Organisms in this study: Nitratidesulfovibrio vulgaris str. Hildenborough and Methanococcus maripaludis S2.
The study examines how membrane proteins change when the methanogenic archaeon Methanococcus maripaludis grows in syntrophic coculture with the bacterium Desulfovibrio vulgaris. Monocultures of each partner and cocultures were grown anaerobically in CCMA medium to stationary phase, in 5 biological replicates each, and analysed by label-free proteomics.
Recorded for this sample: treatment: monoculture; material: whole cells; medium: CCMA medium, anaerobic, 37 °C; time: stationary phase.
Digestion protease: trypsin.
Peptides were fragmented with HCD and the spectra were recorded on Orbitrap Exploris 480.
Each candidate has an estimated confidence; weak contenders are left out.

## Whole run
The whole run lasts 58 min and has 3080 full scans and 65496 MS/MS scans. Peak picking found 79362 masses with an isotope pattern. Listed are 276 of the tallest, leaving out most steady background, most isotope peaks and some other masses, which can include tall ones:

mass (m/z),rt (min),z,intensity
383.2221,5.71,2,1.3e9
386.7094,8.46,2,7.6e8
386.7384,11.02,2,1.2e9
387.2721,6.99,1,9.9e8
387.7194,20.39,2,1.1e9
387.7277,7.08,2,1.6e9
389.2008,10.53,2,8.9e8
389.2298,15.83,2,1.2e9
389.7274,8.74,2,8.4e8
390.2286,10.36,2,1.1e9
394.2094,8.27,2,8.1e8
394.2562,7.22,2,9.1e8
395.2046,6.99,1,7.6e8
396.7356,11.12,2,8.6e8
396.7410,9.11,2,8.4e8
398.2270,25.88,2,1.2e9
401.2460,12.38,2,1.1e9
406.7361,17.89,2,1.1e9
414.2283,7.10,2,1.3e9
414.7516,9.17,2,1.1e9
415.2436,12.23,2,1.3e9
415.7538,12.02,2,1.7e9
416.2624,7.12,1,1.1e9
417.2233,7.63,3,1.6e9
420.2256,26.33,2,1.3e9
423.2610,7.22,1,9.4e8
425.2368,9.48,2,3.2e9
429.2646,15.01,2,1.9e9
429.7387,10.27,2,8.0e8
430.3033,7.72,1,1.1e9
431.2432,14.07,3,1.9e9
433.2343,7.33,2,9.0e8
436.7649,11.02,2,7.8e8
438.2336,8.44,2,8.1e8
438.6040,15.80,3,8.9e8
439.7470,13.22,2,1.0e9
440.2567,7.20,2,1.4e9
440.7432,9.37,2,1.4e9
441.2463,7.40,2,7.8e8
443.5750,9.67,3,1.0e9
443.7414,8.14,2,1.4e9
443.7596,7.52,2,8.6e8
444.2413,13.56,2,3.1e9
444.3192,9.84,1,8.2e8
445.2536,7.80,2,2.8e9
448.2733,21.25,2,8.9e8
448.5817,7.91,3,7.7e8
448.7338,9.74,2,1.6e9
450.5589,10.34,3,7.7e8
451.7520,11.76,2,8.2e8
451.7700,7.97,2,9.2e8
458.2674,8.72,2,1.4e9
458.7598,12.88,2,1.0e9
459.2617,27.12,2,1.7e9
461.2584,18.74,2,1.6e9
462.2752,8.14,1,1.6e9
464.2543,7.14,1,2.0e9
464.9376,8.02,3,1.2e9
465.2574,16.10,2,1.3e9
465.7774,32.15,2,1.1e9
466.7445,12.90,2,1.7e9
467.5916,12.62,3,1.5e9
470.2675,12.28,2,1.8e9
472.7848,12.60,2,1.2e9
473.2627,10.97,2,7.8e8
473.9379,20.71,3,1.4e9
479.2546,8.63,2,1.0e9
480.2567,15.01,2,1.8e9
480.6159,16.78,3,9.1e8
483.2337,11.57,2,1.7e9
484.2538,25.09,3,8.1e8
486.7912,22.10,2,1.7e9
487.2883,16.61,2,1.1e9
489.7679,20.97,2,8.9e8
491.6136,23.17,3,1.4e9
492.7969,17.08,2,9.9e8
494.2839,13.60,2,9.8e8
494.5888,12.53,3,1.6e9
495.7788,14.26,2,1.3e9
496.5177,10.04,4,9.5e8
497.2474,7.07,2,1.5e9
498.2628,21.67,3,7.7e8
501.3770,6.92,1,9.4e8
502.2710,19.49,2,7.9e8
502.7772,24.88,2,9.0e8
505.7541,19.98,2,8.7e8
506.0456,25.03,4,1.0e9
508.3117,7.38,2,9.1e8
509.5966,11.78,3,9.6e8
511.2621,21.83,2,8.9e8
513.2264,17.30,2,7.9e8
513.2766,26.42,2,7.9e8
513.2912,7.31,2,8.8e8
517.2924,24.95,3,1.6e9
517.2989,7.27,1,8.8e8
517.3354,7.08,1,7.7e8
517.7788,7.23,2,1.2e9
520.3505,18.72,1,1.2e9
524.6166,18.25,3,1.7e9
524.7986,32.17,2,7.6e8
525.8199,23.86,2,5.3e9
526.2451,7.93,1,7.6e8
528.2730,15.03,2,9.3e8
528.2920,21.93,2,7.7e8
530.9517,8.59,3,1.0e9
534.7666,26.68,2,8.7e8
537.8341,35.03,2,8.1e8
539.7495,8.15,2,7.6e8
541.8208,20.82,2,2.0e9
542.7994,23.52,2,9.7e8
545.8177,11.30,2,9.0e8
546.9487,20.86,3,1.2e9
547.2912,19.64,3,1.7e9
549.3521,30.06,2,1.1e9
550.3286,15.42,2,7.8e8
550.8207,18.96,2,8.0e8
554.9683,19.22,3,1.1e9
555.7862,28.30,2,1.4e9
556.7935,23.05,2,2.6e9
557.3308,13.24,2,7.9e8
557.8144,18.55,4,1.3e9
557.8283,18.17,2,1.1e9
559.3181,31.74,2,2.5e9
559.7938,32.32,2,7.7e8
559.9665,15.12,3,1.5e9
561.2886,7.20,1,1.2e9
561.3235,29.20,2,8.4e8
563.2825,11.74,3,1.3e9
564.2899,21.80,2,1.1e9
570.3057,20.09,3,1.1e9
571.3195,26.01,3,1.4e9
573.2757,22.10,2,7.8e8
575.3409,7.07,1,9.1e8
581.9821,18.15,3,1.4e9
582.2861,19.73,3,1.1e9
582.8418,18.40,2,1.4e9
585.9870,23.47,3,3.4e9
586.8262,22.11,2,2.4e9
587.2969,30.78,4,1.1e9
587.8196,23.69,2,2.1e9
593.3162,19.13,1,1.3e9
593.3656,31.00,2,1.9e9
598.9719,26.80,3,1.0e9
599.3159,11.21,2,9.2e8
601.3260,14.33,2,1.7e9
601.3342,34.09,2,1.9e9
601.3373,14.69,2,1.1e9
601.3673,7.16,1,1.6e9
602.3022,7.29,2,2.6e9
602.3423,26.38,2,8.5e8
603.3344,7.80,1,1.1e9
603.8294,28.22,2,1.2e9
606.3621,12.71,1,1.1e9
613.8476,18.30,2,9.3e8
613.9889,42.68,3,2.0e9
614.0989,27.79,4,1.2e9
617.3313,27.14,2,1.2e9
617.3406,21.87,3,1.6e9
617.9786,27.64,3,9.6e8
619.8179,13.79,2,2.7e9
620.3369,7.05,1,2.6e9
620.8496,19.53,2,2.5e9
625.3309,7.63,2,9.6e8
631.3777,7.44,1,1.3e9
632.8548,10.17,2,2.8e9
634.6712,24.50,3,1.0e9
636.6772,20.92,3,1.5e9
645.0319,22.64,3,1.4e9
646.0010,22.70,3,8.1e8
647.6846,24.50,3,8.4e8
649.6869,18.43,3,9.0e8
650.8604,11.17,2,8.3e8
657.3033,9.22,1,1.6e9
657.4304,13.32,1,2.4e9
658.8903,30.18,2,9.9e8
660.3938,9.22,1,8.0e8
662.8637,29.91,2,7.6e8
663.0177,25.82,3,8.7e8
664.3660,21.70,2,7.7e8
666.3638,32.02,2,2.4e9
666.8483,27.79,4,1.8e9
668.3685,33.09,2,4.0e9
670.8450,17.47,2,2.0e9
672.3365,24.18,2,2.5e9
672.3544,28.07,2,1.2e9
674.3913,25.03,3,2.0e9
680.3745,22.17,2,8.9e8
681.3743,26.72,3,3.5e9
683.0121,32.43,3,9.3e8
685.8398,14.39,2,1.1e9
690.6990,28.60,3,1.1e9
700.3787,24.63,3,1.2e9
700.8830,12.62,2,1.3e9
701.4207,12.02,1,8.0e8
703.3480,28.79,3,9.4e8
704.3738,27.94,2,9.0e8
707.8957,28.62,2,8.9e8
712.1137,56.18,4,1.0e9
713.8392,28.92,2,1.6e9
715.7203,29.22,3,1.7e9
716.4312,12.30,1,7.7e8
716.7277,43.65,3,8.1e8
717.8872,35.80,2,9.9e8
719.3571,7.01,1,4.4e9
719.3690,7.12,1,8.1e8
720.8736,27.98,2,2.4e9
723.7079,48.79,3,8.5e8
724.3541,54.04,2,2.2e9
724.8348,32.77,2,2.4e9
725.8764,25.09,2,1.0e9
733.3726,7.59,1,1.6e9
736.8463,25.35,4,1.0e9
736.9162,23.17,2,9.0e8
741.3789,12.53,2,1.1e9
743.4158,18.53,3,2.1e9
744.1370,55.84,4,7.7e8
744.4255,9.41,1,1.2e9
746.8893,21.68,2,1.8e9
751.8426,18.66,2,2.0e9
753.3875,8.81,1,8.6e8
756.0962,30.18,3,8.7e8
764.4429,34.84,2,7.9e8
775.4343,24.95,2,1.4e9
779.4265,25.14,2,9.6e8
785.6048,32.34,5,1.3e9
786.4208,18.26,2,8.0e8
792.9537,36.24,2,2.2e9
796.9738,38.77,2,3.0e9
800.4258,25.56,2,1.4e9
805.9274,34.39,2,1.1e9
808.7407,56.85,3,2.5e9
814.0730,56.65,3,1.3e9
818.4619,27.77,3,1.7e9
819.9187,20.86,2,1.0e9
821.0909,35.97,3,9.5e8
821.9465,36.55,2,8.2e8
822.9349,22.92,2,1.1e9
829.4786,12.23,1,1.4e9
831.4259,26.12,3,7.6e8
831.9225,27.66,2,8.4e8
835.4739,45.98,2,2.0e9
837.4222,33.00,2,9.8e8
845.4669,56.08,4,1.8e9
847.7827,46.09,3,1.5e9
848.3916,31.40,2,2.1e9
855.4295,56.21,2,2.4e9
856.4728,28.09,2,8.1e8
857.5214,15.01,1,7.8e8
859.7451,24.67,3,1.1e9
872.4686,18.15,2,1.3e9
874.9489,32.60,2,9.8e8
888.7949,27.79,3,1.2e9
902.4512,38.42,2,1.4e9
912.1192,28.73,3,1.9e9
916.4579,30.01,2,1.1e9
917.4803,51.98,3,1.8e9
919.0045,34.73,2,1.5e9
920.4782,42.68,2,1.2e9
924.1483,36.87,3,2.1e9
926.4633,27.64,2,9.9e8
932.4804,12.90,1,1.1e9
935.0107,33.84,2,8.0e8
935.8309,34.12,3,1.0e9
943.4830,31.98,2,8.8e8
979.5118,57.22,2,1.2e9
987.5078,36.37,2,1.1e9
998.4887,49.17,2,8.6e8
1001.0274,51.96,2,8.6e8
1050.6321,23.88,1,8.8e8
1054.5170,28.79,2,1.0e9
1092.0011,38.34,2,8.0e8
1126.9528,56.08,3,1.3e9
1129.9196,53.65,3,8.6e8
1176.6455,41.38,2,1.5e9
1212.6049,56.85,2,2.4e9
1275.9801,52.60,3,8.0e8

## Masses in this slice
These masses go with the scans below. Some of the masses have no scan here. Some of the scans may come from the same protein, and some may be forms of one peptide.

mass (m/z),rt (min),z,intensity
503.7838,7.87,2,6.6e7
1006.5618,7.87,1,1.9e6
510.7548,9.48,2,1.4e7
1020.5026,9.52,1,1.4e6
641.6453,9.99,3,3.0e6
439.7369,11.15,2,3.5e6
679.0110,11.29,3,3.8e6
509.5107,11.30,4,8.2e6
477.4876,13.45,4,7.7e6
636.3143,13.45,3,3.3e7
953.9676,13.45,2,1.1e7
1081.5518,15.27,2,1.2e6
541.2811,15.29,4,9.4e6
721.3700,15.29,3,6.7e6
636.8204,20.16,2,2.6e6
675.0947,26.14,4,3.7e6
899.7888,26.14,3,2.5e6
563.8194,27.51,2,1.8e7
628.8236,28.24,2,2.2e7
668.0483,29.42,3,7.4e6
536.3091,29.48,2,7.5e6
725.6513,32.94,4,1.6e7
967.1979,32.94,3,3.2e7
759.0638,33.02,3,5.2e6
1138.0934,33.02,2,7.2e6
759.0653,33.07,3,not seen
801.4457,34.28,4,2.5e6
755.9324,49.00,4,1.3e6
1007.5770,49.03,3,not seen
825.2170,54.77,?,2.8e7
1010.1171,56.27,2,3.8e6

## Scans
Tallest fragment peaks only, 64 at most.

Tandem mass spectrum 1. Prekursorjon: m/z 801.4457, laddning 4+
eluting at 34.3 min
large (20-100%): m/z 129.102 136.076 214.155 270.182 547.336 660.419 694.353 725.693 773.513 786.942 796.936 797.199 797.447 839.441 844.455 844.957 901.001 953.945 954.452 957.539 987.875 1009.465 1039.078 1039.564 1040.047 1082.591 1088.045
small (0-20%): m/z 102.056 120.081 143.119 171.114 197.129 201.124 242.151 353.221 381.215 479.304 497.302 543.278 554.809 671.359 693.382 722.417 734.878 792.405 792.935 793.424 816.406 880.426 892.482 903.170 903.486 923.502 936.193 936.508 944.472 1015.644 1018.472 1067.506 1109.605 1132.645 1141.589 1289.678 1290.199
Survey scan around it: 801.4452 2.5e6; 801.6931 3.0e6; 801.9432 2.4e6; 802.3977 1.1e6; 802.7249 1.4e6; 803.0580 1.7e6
Top candidate: QIGVVKEGEVSYLIDENGEKELLIPKFR
Probability correct: 0.90
Other candidates: n/a
Peaks accounted for: 547.336 y4, 660.419 y5, 773.513 y6, 1015.644 y8, 722.417 y12^2+, 786.942 y13^2+, 844.455 y14^2+, 901.001 y15^2+, 957.539 y16^2+, 1039.078 y17^2+, 1082.591 y18^2+, 987.875 y26^3+, 242.151 b2, 497.302 b5, 1039.564 b10, 1289.678 b12, 892.482 y15-NH3^2+, 381.215 b4-NH3, 479.304 b5-H2O, 1109.605 b11-NH3, 554.809 b11-H2O^2+, 693.382 b13-NH3^2+, 214.155 a2, 796.936 precursor-H2O^4+, 143.119 int. IG-CO, 171.114 int. IG, 270.182 int. IGV, 102.056 immonium E, 120.081 immonium F, 136.076 immonium Y, 844.957 y14^2+ isotope

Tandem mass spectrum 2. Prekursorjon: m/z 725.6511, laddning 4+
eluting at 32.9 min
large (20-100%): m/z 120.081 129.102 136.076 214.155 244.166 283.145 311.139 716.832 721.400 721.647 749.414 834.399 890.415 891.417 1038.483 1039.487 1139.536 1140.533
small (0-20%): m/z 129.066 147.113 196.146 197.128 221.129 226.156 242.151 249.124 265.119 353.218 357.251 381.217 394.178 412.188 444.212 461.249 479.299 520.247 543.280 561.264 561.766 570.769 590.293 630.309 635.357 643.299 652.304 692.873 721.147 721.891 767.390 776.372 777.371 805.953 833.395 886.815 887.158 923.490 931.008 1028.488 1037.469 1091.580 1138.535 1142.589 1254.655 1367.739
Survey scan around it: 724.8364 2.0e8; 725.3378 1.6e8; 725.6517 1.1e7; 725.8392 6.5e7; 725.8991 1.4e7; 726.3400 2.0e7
Compared with scan 1, this peptide measures about 303.18 Da lighter. Recurring here: that scan's b2. Moved by the same mass, divided by the ion's charge: scan 1's y13^2+ to 635.357 (y11^2+ here), y14^2+ to 692.873 (y12^2+ here), y15^2+ to 749.414 (y13^2+ here), y16^2+ to 805.953 (y14^2+ here), y18^2+ to 931.008 (y16^2+ here).
Top candidate: QIGVVKEGEVSYLIDENGEKELLIPK
Probability correct: 0.90
Other candidates: n/a
Peaks accounted for: 147.113 y1, 244.166 y2, 357.251 y3, 635.357 y11^2+, 692.873 y12^2+, 749.414 y13^2+, 805.953 y14^2+, 931.008 y16^2+, 886.815 y24^3+, 242.151 b2, 129.102 y1-H2O, 226.156 y2-H2O, 381.217 b4-NH3, 479.299 b5-H2O, 923.490 b9-NH3, 214.155 a2, 721.147 precursor-H2O^4+, 721.400 precursor-NH3^4+, 444.212 int. KEGE, 136.076 immonium Y, 721.647 precursor-NH3^4+ isotope, 721.891 precursor-NH3^4+ 2nd isotope
Looks chimeric with: FYTFGGWEQSAR/2 at m/z 724.84, with 311.139 b2, 412.188 b3, 461.249 y4, 590.293 y5, 776.372 y6, 833.395 y7, 890.415 y8, 1138.535 y10

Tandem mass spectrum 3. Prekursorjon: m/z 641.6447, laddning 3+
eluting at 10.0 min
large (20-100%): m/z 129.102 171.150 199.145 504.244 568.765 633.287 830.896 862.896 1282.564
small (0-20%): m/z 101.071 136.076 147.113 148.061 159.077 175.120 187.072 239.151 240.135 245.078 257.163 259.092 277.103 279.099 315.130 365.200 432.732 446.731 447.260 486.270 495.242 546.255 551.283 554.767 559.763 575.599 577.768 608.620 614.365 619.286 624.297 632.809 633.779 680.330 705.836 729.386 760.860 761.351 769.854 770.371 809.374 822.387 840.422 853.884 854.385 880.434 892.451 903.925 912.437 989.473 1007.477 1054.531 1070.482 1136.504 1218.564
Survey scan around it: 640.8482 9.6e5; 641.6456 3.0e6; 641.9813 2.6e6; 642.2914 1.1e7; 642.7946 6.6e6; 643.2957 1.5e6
Top candidate: VVGEQKPDNFEEM[+15.9949]KEK
Probability correct: 0.99
Other candidates: n/a
Peaks accounted for: 147.113 y1, 551.283 y4, 680.330 y5, 809.374 y6, 1070.482 y8, 1282.564 y10, 705.836 y11^2+, 862.896 y14^2+, 575.599 y14^3+, 912.437 y15^2+, 608.620 y15^3+, 199.145 b2, 129.102 y1-H2O, 1218.564 y10-CH4SO, 760.860 y12-H2O^2+, 761.351 y12-NH3^2+, 830.896 y14-CH4SO^2+, 853.884 y14-H2O^2+, 854.385 y14-NH3^2+, 880.434 y15-CH4SO^2+, 903.925 y15-NH3^2+, 171.150 a2, 159.077 int. GE-CO, 187.072 int. GE, 257.163 int. QK, 259.092 int. EE, 315.130 int. GEQ, 101.071 immonium Q
Looks chimeric with: RLSEKDYDEE/2 at m/z 642.29, with 148.061 y1, 277.103 y2, 486.270 b4, 614.365 b5, 729.386 b6, 892.451 b7, 1007.477 b8

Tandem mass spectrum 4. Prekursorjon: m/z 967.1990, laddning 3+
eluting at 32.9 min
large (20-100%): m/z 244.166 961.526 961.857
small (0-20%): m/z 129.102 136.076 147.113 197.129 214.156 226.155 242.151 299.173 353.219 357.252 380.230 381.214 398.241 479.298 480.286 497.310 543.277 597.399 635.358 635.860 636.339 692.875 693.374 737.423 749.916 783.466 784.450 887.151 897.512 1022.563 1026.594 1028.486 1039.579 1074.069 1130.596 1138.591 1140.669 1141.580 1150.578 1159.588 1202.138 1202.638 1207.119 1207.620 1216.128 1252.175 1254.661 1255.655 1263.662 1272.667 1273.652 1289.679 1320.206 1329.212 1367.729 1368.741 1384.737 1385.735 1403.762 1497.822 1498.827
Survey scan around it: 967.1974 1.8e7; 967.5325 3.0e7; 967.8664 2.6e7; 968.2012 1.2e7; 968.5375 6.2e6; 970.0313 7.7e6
Same neutral mass as scan 2, in a different charge state and at about the same time. Shared peaks include that scan's b2, y1, y2, y3, y11^2+ and y12^2+.
Top candidate: QIGVVKEGEVSYLIDENGEKELLIPK
Probability correct: 0.99
Other candidates: n/a
Peaks accounted for: 147.113 y1, 244.166 y2, 357.252 y3, 1140.669 y10, 635.358 y11^2+, 1384.737 y12, 692.875 y12^2+, 1497.822 y13, 1202.138 y21^2+, 242.151 b2, 299.173 b3, 398.241 b4, 497.310 b5, 1039.579 b10, 1289.679 b12, 129.102 y1-H2O, 226.155 y2-H2O, 380.230 b4-H2O, 381.214 b4-NH3, 479.298 b5-H2O, 480.286 b5-NH3, 737.423 b7-NH3, 1022.563 b10-NH3, 636.339 b12-H2O^2+, 1385.735 b13-NH3, 693.374 b13-NH3^2+, 1498.827 b14-NH3, 749.916 b14-NH3^2+, 1150.578 b21-NH3^2+, 1207.119 b22-NH3^2+, 1263.662 b23-NH3^2+, 1320.206 b24-NH3^2+, 214.156 a2, 961.526 precursor-NH3^3+, 136.076 immonium Y, 635.860 y11^2+ isotope, 961.857 precursor-NH3^3+ isotope, 1207.620 b22-NH3^2+ isotope

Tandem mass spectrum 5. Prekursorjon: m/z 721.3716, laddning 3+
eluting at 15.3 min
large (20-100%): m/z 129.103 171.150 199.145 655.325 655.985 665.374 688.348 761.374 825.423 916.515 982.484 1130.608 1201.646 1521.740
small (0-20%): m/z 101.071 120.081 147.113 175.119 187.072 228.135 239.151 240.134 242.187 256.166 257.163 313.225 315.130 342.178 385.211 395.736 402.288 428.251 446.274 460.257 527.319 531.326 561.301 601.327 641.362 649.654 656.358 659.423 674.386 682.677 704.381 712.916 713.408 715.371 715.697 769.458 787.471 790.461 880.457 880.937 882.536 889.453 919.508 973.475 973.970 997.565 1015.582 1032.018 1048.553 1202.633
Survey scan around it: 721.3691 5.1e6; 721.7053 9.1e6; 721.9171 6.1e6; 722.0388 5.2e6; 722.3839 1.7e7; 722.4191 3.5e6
Relative to scan 3, this peptide measures about 239.18 Da heavier. The peaks in common include scan 3's b2. Shifted by that mass, divided by the ion's charge: that scan's y4 to 790.461 (y6 here), y5 to 919.508 (y7 here), y6 to 1048.553 (y8 here), y10 to 1521.740 (y12 here), y11^2+ to 825.423 (y13^2+ here).
Top candidate: VVGEQKPDNFEEMKEKVR
Probability correct: 0.99
Other candidates: n/a
Peaks accounted for: 175.119 y1, 402.288 y3, 531.326 y4, 659.423 y5, 790.461 y6, 395.736 y6^2+, 919.508 y7, 460.257 y7^2+, 1048.553 y8, 1521.740 y12, 761.374 y12^2+, 825.423 y13^2+, 889.453 y14^2+, 982.484 y16^2+, 655.325 y16^3+, 1032.018 y17^2+, 688.348 y17^3+, 199.145 b2, 256.166 b3, 385.211 b4, 641.362 b6, 257.163 y2-NH3, 880.937 y14-NH3^2+, 973.475 y16-H2O^2+, 973.970 y16-NH3^2+, 171.150 a2, 715.371 precursor-H2O^3+, 715.697 precursor-NH3^3+, 187.072 int. GE, 315.130 int. GEQ, 101.071 immonium Q, 120.081 immonium F
Looks chimeric with: IKADVELIDNGKK/2 at m/z 721.92, with 147.113 y1, 242.187 b2, 313.225 b3, 428.251 b4, 446.274 y4, 527.319 b5, 561.301 y5, 674.386 y6, 787.471 y7, 882.536 b8, 916.515 y8, 997.565 b9, 1015.582 y9, 1130.608 y10, 1201.646 y11

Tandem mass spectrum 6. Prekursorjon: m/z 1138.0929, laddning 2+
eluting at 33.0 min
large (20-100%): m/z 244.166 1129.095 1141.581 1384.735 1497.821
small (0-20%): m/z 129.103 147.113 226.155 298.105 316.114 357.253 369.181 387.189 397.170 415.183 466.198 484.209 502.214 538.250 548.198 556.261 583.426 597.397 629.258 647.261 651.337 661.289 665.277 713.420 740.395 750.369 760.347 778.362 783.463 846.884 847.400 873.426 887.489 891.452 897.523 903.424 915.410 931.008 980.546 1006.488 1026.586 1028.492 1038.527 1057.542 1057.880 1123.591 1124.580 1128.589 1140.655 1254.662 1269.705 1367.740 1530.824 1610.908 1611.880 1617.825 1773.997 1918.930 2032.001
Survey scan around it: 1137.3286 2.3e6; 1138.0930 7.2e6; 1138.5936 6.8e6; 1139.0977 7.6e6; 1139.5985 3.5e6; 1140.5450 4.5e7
Against scan 4, this peptide measures about 624.40 Da lighter. The peaks in common include scan 4's y1, y2, y3, y10, y12 and y13. Moved by the same mass: scan 4's b10 to 415.183 (b4 here), b12 to 665.277 (b6 here).
Top candidate: EGEVSYLIDENGEKELLIPK
Probability correct: 0.99
Other candidates: n/a
Peaks accounted for: 147.113 y1, 244.166 y2, 357.253 y3, 583.426 y5, 1140.655 y10, 1269.705 y11, 1384.735 y12, 1497.821 y13, 1610.908 y14, 887.489 y15^2+, 931.008 y16^2+, 980.546 y17^2+, 316.114 b3, 415.183 b4, 502.214 b5, 665.277 b6, 778.362 b7, 891.452 b8, 1006.488 b9, 846.884 b15^2+, 903.424 b16^2+, 1918.930 b17, 2032.001 b18, 129.103 y1-H2O, 226.155 y2-H2O, 298.105 b3-H2O, 397.170 b4-H2O, 484.209 b5-H2O, 647.261 b6-H2O, 760.347 b7-H2O, 873.426 b8-H2O, 387.189 a4, 750.369 a7, 1129.095 precursor-H2O^2+

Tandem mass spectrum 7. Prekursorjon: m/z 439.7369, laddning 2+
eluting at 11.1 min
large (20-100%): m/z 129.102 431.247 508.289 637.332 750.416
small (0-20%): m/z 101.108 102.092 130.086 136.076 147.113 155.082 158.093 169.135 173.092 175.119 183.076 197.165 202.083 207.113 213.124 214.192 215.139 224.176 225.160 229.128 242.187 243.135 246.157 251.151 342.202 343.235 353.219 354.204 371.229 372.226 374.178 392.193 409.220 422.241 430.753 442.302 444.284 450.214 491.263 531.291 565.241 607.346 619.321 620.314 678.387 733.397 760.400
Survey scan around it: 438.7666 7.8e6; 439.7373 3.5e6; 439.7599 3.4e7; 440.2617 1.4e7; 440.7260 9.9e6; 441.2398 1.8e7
Top candidate: EAAYTPVK
Probability correct: 0.90
Other candidates: n/a
Peaks accounted for: 147.113 y1, 343.235 y3, 444.284 y4, 607.346 y5, 678.387 y6, 129.102 y1-H2O, 130.086 y1-NH3, 183.076 b2-H2O, 173.092 a2, 101.108 immonium K, 136.076 immonium Y

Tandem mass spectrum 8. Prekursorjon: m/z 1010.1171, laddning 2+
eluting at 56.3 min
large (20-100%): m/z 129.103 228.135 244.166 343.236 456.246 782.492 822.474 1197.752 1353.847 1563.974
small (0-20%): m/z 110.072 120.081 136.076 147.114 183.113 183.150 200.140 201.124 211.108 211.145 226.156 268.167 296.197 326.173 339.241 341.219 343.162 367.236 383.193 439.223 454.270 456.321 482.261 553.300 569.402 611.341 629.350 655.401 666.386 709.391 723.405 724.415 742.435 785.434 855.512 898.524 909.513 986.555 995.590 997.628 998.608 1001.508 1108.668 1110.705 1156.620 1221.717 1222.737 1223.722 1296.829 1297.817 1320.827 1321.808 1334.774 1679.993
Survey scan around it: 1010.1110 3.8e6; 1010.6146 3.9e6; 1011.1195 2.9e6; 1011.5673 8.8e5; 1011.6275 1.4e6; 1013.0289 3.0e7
Top candidate: LNIDPLGVSIDSLLIIVPK
Probability correct: 0.99
Other candidates: n/a
Peaks accounted for: 147.114 y1, 244.166 y2, 343.236 y3, 456.321 y4, 569.402 y5, 997.628 y9, 1110.705 y10, 1197.752 y11, 1296.829 y12, 1353.847 y13, 1563.974 y15, 782.492 y15^2+, 228.135 b2, 341.219 b3, 456.246 b4, 553.300 b5, 666.386 b6, 723.405 b7, 822.474 b8, 909.513 b9, 129.103 y1-H2O, 226.156 y2-H2O, 211.108 b2-NH3, 439.223 b4-NH3, 200.140 a2, 183.113 int. SI-H2O, 183.150 int. PL-CO, 201.124 int. SI, 211.145 int. PL, 268.167 int. PLG, 326.173 int. IDP, 343.162 int. NID, 367.236 int. PLGV, 383.193 int. DPLG, 454.270 int. PLGVS

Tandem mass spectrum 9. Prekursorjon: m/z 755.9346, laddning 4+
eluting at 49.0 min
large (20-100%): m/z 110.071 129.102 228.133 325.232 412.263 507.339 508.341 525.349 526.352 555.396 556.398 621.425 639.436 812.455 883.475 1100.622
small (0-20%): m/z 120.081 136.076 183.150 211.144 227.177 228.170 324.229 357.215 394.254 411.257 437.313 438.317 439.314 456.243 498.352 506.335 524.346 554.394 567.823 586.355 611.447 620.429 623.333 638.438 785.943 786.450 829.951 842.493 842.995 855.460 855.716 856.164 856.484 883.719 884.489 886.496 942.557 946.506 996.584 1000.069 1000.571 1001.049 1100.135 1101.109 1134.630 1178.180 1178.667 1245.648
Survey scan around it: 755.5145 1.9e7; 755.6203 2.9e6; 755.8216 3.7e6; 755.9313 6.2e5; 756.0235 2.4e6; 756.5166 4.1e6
Compared with scan 8, this peptide measures about 1001.49 Da heavier. The peaks in common include that scan's b2 and b4. Shifted by that mass: that scan's y2 to 1245.648 (y11 here).
Top candidate: LNIDPLGVSIDSLLIIVPKDKAGEIMEK
Probability correct: 0.90
Other candidates: n/a
Peaks accounted for: 1245.648 y11, 623.333 y11^2+, 785.943 y14^2+, 842.493 y15^2+, 942.557 y17^2+, 1000.069 y18^2+, 1100.135 y20^2+, 1178.180 y22^2+, 228.133 b2, 456.243 b4, 129.102 y1-H2O, 786.450 y14^2+ isotope, 842.995 y15^2+ isotope, 1000.571 y18^2+ isotope
Looks chimeric with: VKEPLKSEFELFKEGQILFTYLHLAPEPQLTK/5 at m/z 755.42, with 228.170 b2, 357.215 b3, 586.355 y5, 812.455 y7, 996.584 y9

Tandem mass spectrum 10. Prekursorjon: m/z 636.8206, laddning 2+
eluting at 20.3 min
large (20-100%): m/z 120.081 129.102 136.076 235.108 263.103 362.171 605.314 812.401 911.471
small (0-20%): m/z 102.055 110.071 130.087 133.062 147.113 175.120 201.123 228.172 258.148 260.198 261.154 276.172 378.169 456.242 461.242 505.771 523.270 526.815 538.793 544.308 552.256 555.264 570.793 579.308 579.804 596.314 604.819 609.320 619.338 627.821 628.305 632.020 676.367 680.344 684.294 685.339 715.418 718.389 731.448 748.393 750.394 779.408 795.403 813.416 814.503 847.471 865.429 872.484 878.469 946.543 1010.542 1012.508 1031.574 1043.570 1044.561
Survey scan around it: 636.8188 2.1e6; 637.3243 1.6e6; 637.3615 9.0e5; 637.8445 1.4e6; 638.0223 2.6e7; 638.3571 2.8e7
Top candidate: DFVVKEM[+15.9949]FKN
Probability correct: 0.99
Other candidates: n/a
Peaks accounted for: 133.062 y1, 261.154 y2, 555.264 y4, 684.294 y5, 812.401 y6, 911.471 y7, 456.242 y7^2+, 1010.542 y8, 505.771 y8^2+, 579.308 y9^2+, 263.103 b2, 362.171 b3, 461.242 b4, 718.389 b6, 865.429 b7, 570.793 b9^2+, 847.471 y7-CH4SO, 946.543 y8-CH4SO, 235.108 a2, 604.819 precursor-CH4SO^2+, 627.821 precursor-H2O^2+, 628.305 precursor-NH3^2+, 228.172 int. VK, 258.148 int. KE, 276.172 int. FK, 552.256 int. KEM[+15.9949]F, 102.055 immonium E, 120.081 immonium F, 579.804 y9^2+ isotope

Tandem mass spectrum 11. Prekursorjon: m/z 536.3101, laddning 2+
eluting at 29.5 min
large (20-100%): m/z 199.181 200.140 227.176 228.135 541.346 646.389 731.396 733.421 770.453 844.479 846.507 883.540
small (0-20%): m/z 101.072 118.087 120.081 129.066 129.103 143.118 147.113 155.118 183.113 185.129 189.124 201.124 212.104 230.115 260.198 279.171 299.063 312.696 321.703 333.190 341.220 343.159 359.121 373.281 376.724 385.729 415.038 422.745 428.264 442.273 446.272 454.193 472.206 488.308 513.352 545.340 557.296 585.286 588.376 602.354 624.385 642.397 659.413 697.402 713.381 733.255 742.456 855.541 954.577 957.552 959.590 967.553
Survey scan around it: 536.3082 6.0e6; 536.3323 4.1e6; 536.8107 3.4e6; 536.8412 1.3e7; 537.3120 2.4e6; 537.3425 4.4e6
Top candidate: NLIENDLLK
Probability correct: 0.99
Other candidates: n/a
Peaks accounted for: 147.113 y1, 260.198 y2, 373.281 y3, 488.308 y4, 602.354 y5, 731.396 y6, 844.479 y7, 422.745 y7^2+, 228.135 b2, 341.220 b3, 129.103 y1-H2O, 713.381 y6-H2O, 200.140 a2, 343.159 int. NDL, 359.121 int. END, 472.206 int. IEND

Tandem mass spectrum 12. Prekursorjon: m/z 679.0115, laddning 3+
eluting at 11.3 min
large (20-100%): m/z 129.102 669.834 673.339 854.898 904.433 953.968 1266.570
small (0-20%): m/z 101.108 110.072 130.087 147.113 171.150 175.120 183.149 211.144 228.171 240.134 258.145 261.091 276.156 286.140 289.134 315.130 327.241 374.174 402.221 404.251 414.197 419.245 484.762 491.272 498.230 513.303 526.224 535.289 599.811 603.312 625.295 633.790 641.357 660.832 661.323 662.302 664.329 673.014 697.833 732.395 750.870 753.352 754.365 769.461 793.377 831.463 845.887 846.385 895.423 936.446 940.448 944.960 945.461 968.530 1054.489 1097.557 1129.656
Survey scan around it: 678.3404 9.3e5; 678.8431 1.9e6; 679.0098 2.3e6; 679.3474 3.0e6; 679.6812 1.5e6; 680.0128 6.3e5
Top candidate: KVVGEQKPDNFEEMKEK
Probability correct: 0.99
Other candidates: n/a
Peaks accounted for: 147.113 y1, 276.156 y2, 404.251 y3, 535.289 y4, 664.329 y5, 793.377 y6, 940.448 y7, 1054.489 y8, 1266.570 y10, 633.790 y10^2+, 697.833 y11^2+, 854.898 y14^2+, 904.433 y15^2+, 953.968 y16^2+, 228.171 b2, 327.241 b3, 513.303 b5, 641.357 b6, 769.461 b7, 491.272 b9^2+, 750.870 b13^2+, 944.960 b16^2+, 129.102 y1-H2O, 130.087 y1-NH3, 258.145 y2-H2O, 753.352 y12-NH3^2+, 845.887 y14-H2O^2+, 846.385 y14-NH3^2+, 895.423 y15-H2O^2+, 945.461 y16-NH3^2+, 211.144 b2-NH3, 936.446 b16-NH3^2+, 101.108 a1, 673.014 precursor-H2O^3+, 673.339 precursor-NH3^3+, 261.091 int. EM, 286.140 int. VGE, 315.130 int. GEQ, 414.197 int. VGEQ

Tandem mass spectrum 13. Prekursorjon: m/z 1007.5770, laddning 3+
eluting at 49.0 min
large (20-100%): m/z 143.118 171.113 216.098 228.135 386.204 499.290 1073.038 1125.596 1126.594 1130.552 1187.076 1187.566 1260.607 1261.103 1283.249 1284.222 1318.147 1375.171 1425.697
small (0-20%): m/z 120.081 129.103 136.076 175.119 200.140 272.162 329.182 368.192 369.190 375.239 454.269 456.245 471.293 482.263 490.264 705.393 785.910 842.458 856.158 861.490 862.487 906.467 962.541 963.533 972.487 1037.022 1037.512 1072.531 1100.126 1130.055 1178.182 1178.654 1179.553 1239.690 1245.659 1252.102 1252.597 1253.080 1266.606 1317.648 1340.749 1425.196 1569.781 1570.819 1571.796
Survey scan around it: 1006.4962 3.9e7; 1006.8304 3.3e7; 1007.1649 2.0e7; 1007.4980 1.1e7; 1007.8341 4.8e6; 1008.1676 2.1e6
Same neutral mass as scan 9, at another charge and at about the same time. Shared peaks include scan 9's b2, b4, y11, y20^2+ and y22^2+.
Top candidate: LNIDPLGVSIDSLLIIVPKDKAGEIMEK
Probability correct: 0.60
Other candidates: something else [0.40]
Peaks accounted for: 1245.659 y11, 1100.126 y20^2+, 1178.182 y22^2+, 1283.249 y24^2+, 1340.749 y25^2+, 228.135 b2, 456.245 b4, 129.103 y1-H2O, 705.393 b7-H2O, 200.140 a2

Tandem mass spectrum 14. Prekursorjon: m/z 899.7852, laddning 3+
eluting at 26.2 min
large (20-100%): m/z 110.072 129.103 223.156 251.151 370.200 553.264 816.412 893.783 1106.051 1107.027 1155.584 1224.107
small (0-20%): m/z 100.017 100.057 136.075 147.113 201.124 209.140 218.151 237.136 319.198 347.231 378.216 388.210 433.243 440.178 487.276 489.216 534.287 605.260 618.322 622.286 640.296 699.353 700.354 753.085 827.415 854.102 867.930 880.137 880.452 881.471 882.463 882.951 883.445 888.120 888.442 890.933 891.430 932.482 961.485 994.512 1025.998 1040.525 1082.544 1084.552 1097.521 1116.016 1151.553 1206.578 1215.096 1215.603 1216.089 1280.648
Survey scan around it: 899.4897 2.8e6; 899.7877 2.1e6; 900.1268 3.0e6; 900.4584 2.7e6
Top candidate: HIHVMTDVTNGGLRGDAFEITNTAK
Probability correct: 0.99
Other candidates: n/a
Peaks accounted for: 147.113 y1, 218.151 y2, 319.198 y3, 433.243 y4, 534.287 y5, 994.512 y9, 882.951 y17^2+, 932.482 y18^2+, 1040.525 y20^2+, 1106.051 y21^2+, 1155.584 y22^2+, 1224.107 y23^2+, 816.412 y23^3+, 1280.648 y24^2+, 854.102 y24^3+, 251.151 b2, 388.210 b3, 487.276 b4, 618.322 b5, 961.485 b18^2+, 1025.998 b19^2+, 1082.544 b20^2+, 129.103 y1-H2O, 201.124 y2-NH3, 1097.521 y21-NH3^2+, 1215.096 y23-H2O^2+, 1215.603 y23-NH3^2+, 370.200 b3-H2O, 223.156 a2, 893.783 precursor-H2O^3+, 209.140 int. HV-CO, 237.136 int. HV, 110.072 immonium H, 883.445 y17^2+ isotope

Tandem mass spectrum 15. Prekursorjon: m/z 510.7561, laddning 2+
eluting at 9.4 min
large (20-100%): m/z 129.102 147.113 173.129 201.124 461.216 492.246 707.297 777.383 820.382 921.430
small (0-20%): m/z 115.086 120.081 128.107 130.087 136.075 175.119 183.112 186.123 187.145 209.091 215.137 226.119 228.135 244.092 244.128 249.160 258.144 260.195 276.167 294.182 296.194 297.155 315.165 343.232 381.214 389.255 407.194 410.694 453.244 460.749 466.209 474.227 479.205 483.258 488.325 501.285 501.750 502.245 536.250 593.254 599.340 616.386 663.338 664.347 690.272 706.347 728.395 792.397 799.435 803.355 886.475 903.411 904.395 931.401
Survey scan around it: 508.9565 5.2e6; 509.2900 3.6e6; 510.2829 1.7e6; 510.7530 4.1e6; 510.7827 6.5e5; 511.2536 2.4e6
Top candidate: DKAGEIMEK
Probability correct: 0.99
Other candidates: n/a
Peaks accounted for: 147.113 y1, 407.194 y3, 706.347 y6, 777.383 y7, 453.244 y8^2+, 244.128 b2, 315.165 b3, 129.102 y1-H2O, 130.087 y1-NH3, 258.144 y2-H2O, 226.119 b2-H2O, 297.155 b3-H2O, 501.750 precursor-H2O^2+, 502.245 precursor-NH3^2+

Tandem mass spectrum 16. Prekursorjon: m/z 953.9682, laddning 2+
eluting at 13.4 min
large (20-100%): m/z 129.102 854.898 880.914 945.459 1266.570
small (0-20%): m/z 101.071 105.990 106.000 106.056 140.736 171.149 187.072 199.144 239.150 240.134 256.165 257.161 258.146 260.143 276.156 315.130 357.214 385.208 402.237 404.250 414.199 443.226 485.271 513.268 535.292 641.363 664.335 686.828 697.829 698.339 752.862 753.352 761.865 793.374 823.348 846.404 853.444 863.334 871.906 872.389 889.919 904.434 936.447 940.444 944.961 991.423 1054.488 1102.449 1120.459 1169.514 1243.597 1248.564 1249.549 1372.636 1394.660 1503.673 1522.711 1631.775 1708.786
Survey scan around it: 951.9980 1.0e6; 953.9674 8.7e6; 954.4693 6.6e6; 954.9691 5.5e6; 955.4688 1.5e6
Compared with scan 3, this peptide measures about 15.99 Da lighter. The peaks in common include scan 3's b2. Moved by the same mass: that scan's y4 to 535.292, y5 to 664.335, y6 to 793.374, y8 to 1054.488, y10 to 1266.570.
Top candidate: VVGEQKPDNFEEMKEK
Probability correct: 0.99
Other candidates: n/a
Peaks accounted for: 276.156 y2, 404.250 y3, 535.292 y4, 664.335 y5, 793.374 y6, 940.444 y7, 1054.488 y8, 1169.514 y9, 1266.570 y10, 1394.660 y11, 697.829 y11^2+, 1522.711 y12, 761.865 y12^2+, 1708.786 y14, 854.898 y14^2+, 904.434 y15^2+, 199.144 b2, 256.165 b3, 385.208 b4, 513.268 b5, 641.363 b6, 853.444 b8, 1243.597 b11, 1372.636 b12, 686.828 b12^2+, 1503.673 b13, 1631.775 b14, 880.914 b15^2+, 129.102 y1-H2O, 258.146 y2-H2O, 1248.564 y10-H2O, 1249.549 y10-NH3, 752.862 y12-H2O^2+, 753.352 y12-NH3^2+, 871.906 b15-H2O^2+, 171.149 a2, 357.214 a4, 485.271 a5, 944.961 precursor-H2O^2+, 945.459 precursor-NH3^2+, 187.072 int. GE, 257.161 int. QK, 260.143 int. MK, 315.130 int. GEQ, 414.199 int. VGEQ, 443.226 int. GEQK, 101.071 immonium Q

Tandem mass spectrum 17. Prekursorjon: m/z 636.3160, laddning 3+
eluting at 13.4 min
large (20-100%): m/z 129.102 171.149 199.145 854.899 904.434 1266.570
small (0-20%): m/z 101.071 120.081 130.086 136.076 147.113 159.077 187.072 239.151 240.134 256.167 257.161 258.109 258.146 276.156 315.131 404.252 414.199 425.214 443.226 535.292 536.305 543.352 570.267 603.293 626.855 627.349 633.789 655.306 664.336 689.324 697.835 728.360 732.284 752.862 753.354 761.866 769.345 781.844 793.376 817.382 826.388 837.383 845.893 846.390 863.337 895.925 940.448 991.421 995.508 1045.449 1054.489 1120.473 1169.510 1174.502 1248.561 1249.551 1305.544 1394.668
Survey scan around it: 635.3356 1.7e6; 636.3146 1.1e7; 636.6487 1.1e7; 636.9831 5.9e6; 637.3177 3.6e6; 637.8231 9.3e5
Same neutral mass as scan 16, in a different charge state and at about the same time. Recurring here: scan 16's y8, y9, y10, y11, y11^2+, y12^2+, y14^2+ and y15^2+.
Top candidate: VVGEQKPDNFEEMKEK
Probability correct: 0.99
Other candidates: n/a
Peaks accounted for: 147.113 y1, 276.156 y2, 404.252 y3, 535.292 y4, 664.336 y5, 793.376 y6, 940.448 y7, 1054.489 y8, 1169.510 y9, 1266.570 y10, 633.789 y10^2+, 1394.668 y11, 697.835 y11^2+, 761.866 y12^2+, 826.388 y13^2+, 854.899 y14^2+, 570.267 y14^3+, 904.434 y15^2+, 603.293 y15^3+, 199.145 b2, 256.167 b3, 129.102 y1-H2O, 130.086 y1-NH3, 258.146 y2-H2O, 1248.561 y10-H2O, 1249.551 y10-NH3, 689.324 y11-NH3^2+, 752.862 y12-H2O^2+, 753.354 y12-NH3^2+, 817.382 y13-H2O^2+, 845.893 y14-H2O^2+, 846.390 y14-NH3^2+, 895.925 y15-NH3^2+, 171.149 a2, 159.077 int. GE-CO, 187.072 int. GE, 257.161 int. QK, 258.109 int. EQ, 315.131 int. GEQ, 414.199 int. VGEQ, 443.226 int. GEQK, 732.284 int. PDNFEE, 101.071 immonium Q, 120.081 immonium F

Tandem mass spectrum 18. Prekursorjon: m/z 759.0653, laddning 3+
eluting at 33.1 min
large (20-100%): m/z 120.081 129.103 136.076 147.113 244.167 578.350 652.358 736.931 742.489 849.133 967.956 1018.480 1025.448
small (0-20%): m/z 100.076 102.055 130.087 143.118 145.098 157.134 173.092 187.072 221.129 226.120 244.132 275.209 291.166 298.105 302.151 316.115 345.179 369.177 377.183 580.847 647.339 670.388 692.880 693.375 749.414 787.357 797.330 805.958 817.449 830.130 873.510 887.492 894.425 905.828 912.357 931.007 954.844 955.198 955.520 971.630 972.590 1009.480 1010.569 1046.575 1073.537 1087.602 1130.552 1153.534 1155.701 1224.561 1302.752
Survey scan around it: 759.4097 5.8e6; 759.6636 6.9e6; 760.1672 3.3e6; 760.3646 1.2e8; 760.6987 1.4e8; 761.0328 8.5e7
The same neutral mass as scan 6, in a different charge state and at about the same time. Recurring here: scan 6's b3, y1, y2, y15^2+ and y16^2+.
Top candidate: EGEVSYLIDENGEKELLIPK
Probability correct: 0.90
Other candidates: n/a
Peaks accounted for: 147.113 y1, 244.167 y2, 692.880 y12^2+, 749.414 y13^2+, 805.958 y14^2+, 887.492 y15^2+, 931.007 y16^2+, 187.072 b2, 316.115 b3, 129.103 y1-H2O, 130.087 y1-NH3, 298.105 b3-H2O, 894.425 b16-H2O^2+, 102.055 a1, 136.076 immonium Y, 693.375 y12^2+ isotope

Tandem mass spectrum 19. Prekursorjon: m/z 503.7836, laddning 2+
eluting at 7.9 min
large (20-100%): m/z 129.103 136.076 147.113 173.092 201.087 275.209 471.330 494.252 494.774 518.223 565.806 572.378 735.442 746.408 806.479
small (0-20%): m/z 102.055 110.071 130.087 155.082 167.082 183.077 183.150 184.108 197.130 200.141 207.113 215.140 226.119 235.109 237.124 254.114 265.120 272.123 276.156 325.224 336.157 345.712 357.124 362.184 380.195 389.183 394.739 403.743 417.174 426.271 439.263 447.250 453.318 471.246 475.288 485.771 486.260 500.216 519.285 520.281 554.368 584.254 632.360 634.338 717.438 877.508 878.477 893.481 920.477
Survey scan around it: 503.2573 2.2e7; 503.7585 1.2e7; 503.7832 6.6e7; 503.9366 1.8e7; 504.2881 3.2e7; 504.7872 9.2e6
Compared with scan 7, this peptide measures about 128.09 Da heavier. Shared peaks include scan 7's y1. Moved by the same mass: scan 7's y3 to 471.330 (y4 here), y4 to 572.378 (y5 here), y5 to 735.442 (y6 here), y6 to 806.479 (y7 here).
Top candidate: EAAYTPVKK
Probability correct: 0.99
Other candidates: n/a
Peaks accounted for: 147.113 y1, 275.209 y2, 471.330 y4, 572.378 y5, 735.442 y6, 806.479 y7, 403.743 y7^2+, 877.508 y8, 439.263 y8^2+, 201.087 b2, 272.123 b3, 129.103 y1-H2O, 130.087 y1-NH3, 453.318 y4-H2O, 554.368 y5-H2O, 717.438 y6-H2O, 394.739 y7-H2O^2+, 183.077 b2-H2O, 254.114 b3-H2O, 417.174 b4-H2O, 518.223 b5-H2O, 102.055 a1, 173.092 a2, 494.774 precursor-H2O^2+, 197.130 int. PV, 207.113 int. AY-CO, 235.109 int. AY, 237.124 int. YT-CO, 265.120 int. YT, 325.224 int. PVK, 336.157 int. AYT, 426.271 int. TPVK, 136.076 immonium Y

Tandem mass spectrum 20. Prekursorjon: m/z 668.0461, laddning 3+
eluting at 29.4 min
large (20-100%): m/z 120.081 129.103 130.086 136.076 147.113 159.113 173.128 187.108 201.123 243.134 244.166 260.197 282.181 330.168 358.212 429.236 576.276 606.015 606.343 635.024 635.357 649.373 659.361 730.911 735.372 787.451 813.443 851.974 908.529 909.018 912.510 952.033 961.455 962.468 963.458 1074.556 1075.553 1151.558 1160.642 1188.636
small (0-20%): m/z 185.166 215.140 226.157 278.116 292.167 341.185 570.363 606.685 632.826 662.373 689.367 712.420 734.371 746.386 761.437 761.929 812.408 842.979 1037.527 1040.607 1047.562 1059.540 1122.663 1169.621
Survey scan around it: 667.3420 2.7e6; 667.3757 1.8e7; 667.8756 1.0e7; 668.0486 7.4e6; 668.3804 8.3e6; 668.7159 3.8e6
Top candidate: VSLEIYKEKVNELVNPK
Probability correct: 0.99
Other candidates: n/a
Peaks accounted for: 147.113 y1, 244.166 y2, 358.212 y3, 570.363 y5, 813.443 y7, 912.510 y8, 1040.607 y9, 649.373 y11^2+, 730.911 y12^2+, 787.451 y13^2+, 851.974 y14^2+, 606.015 y15^3+, 952.033 y16^2+, 635.024 y16^3+, 187.108 b2, 429.236 b4, 129.103 y1-H2O, 130.086 y1-NH3, 226.157 y2-H2O, 341.185 y3-NH3, 842.979 y14-H2O^2+, 282.181 b3-H2O, 159.113 a2, 662.373 precursor-NH3^3+, 173.128 int. SL-CO, 201.123 int. SL, 215.140 int. LE-CO, 243.134 int. LE, 292.167 int. YK, 330.168 int. SLE, 136.076 immonium Y, 635.357 y16^3+ isotope

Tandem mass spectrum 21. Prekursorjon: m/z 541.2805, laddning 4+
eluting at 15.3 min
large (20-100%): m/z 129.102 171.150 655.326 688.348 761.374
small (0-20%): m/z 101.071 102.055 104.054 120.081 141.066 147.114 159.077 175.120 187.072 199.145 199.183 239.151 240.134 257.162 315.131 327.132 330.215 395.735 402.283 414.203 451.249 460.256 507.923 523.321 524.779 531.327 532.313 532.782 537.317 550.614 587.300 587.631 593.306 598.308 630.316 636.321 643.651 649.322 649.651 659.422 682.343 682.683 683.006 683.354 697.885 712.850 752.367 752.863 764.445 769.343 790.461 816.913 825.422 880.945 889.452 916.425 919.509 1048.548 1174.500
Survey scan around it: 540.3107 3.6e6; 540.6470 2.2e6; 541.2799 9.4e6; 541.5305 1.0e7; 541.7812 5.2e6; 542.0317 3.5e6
The same neutral mass as scan 5, in a different charge state and at about the same time. Recurring here: that scan's y6^2+, y7, y7^2+, y8, y12^2+, y13^2+, y14^2+ and y17^3+.
Top candidate: VVGEQKPDNFEEMKEKVR
Probability correct: 0.99
Other candidates: n/a
Peaks accounted for: 175.120 y1, 402.283 y3, 531.327 y4, 659.422 y5, 330.215 y5^2+, 790.461 y6, 395.735 y6^2+, 919.509 y7, 460.256 y7^2+, 1048.548 y8, 524.779 y8^2+, 598.308 y9^2+, 655.326 y10^2+, 712.850 y11^2+, 761.374 y12^2+, 507.923 y12^3+, 825.422 y13^2+, 550.614 y13^3+, 889.452 y14^2+, 593.306 y14^3+, 636.321 y15^3+, 688.348 y17^3+, 199.145 b2, 630.316 b16^3+, 257.162 y2-NH3, 451.249 y7-H2O^2+, 752.367 y12-H2O^2+, 752.863 y12-NH3^2+, 816.913 y13-NH3^2+, 880.945 y14-NH3^2+, 171.150 a2, 159.077 int. GE-CO, 187.072 int. GE, 315.131 int. GEQ, 327.132 int. PDN, 414.203 int. VGEQ, 101.071 immonium Q, 102.055 immonium E, 104.054 immonium M, 120.081 immonium F

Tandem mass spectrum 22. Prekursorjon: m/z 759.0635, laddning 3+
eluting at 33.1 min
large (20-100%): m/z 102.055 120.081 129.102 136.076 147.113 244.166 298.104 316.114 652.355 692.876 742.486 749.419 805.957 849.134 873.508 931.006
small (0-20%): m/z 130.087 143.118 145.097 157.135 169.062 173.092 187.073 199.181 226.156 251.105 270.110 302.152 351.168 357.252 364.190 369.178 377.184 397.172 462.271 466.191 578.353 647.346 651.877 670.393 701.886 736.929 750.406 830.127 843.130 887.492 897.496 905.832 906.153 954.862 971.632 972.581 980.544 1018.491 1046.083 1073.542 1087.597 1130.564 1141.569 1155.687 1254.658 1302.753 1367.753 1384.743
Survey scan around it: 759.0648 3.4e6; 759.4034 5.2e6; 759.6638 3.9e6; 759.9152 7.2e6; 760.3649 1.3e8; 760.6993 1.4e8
Same neutral mass as scan 6, in a different charge state and at about the same time. Shared peaks include that scan's b3, y1, y2, y3, y12, y15^2+, y16^2+ and y17^2+.
Top candidate: EGEVSYLIDENGEKELLIPK
Probability correct: 0.99
Other candidates: n/a
Peaks accounted for: 147.113 y1, 244.166 y2, 357.252 y3, 1384.743 y12, 692.876 y12^2+, 749.419 y13^2+, 805.957 y14^2+, 887.492 y15^2+, 931.006 y16^2+, 980.544 y17^2+, 187.073 b2, 316.114 b3, 129.102 y1-H2O, 130.087 y1-NH3, 226.156 y2-H2O, 169.062 b2-H2O, 298.104 b3-H2O, 397.172 b4-H2O, 102.055 a1, 364.190 int. SYL, 136.076 immonium Y

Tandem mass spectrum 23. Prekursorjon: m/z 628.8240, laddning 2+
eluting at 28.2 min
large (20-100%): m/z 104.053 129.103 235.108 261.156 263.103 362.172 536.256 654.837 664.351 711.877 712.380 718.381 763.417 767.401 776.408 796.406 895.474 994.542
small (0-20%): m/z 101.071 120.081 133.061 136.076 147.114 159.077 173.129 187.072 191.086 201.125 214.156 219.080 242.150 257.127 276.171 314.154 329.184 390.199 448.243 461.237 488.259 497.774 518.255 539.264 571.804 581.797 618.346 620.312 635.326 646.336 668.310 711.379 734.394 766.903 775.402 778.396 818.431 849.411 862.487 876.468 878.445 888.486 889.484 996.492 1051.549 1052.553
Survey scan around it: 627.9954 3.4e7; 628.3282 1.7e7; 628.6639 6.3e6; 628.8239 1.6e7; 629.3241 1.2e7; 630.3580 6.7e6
Relative to scan 10, the neutral mass is about 15.99 Da lighter. Shared peaks include that scan's b2, b3, b4, b6, y1 and y2. Shifted by that mass, divided by the ion's charge: that scan's y4 to 539.264, y5 to 668.310, y6 to 796.406, y7 to 895.474, y7^2+ to 448.243.
Top candidate: DFVVKEMFKN
Probability correct: 0.99
Other candidates: n/a
Peaks accounted for: 133.061 y1, 261.156 y2, 539.264 y4, 668.310 y5, 796.406 y6, 895.474 y7, 448.243 y7^2+, 994.542 y8, 497.774 y8^2+, 263.103 b2, 362.172 b3, 461.237 b4, 718.381 b6, 996.492 b8, 778.396 y6-H2O, 878.445 y7-NH3, 235.108 a2, 620.312 precursor-NH3^2+, 276.171 int. FK, 536.256 int. KEMF, 104.053 immonium M, 120.081 immonium F
Looks chimeric with: MSIQLGAQYLEKQEGGK/3 at m/z 627.33, with 147.114 y1, 219.080 b2, 390.199 y4, 518.255 y5, 888.486 y8, 1051.549 y9

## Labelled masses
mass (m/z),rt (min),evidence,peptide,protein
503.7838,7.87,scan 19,EAAYTPVKK,Hydrogenase expression/formation protein related (Q6M0H9)
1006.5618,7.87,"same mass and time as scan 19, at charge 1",EAAYTPVKK,Hydrogenase expression/formation protein related (Q6M0H9)
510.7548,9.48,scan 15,DKAGEIMEK,Hydrogenase expression/formation protein related (Q6M0H9)
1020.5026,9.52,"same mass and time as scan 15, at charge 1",DKAGEIMEK,Hydrogenase expression/formation protein related (Q6M0H9)
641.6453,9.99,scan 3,VVGEQKPDNFEEM[+15.9949]KEK,Hydrogenase expression/formation protein related (Q6M0H9)
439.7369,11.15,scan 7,EAAYTPVK,Hydrogenase expression/formation protein related (Q6M0H9)
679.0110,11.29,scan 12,KVVGEQKPDNFEEMKEK,Hydrogenase expression/formation protein related (Q6M0H9)
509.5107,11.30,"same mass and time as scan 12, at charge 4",KVVGEQKPDNFEEMKEK,Hydrogenase expression/formation protein related (Q6M0H9)
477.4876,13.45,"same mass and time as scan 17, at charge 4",VVGEQKPDNFEEMKEK,Hydrogenase expression/formation protein related (Q6M0H9)
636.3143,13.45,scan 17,VVGEQKPDNFEEMKEK,Hydrogenase expression/formation protein related (Q6M0H9)
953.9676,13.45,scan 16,VVGEQKPDNFEEMKEK,Hydrogenase expression/formation protein related (Q6M0H9)
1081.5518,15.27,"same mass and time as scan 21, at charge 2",VVGEQKPDNFEEMKEKVR,Hydrogenase expression/formation protein related (Q6M0H9)
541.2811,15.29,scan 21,VVGEQKPDNFEEMKEKVR,Hydrogenase expression/formation protein related (Q6M0H9)
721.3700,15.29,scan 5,VVGEQKPDNFEEMKEKVR,Hydrogenase expression/formation protein related (Q6M0H9)
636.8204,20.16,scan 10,DFVVKEM[+15.9949]FKN,Hydrogenase expression/formation protein related (Q6M0H9)
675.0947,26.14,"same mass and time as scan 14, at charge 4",HIHVMTDVTNGGLRGDAFEITNTAK,Hydrogenase expression/formation protein related (Q6M0H9)
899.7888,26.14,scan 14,HIHVMTDVTNGGLRGDAFEITNTAK,Hydrogenase expression/formation protein related (Q6M0H9)
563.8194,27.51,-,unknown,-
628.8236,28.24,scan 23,DFVVKEMFKN,Hydrogenase expression/formation protein related (Q6M0H9)
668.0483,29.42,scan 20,VSLEIYKEKVNELVNPK,Hydrogenase expression/formation protein related (Q6M0H9)
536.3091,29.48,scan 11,NLIENDLLK,Hydrogenase expression/formation protein related (Q6M0H9)
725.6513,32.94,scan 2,QIGVVKEGEVSYLIDENGEKELLIPK,Hydrogenase expression/formation protein related (Q6M0H9)
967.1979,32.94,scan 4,QIGVVKEGEVSYLIDENGEKELLIPK,Hydrogenase expression/formation protein related (Q6M0H9)
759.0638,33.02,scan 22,EGEVSYLIDENGEKELLIPK,Hydrogenase expression/formation protein related (Q6M0H9)
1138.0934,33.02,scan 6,EGEVSYLIDENGEKELLIPK,Hydrogenase expression/formation protein related (Q6M0H9)
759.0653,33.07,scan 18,EGEVSYLIDENGEKELLIPK,Hydrogenase expression/formation protein related (Q6M0H9)
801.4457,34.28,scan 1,QIGVVKEGEVSYLIDENGEKELLIPKFR,Hydrogenase expression/formation protein related (Q6M0H9)
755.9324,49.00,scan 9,LNIDPLGVSIDSLLIIVPKDKAGEIMEK,Hydrogenase expression/formation protein related (Q6M0H9)
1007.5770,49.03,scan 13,LNIDPLGVSIDSLLIIVPKDKAGEIMEK (uncertain),"Hydrogenase expression/formation protein related (Q6M0H9), if the peptide is right"
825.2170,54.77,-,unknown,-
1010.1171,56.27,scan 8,LNIDPLGVSIDSLLIIVPK,Hydrogenase expression/formation protein related (Q6M0H9)

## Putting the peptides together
- Scans 1, 2, 3, 4, 5, 6, 7, 8, 9, 10, 11, 12, 14, 15, 16, 17, 18, 19, 20, 21, 22 and 23: 15 peptides of Hydrogenase expression/formation protein related (MMP0291, Q6M0H9). These scans cover residues 283-333, 341-368, 373-427 and 438-447 of its 447 residues. Scan 13 may belong here too.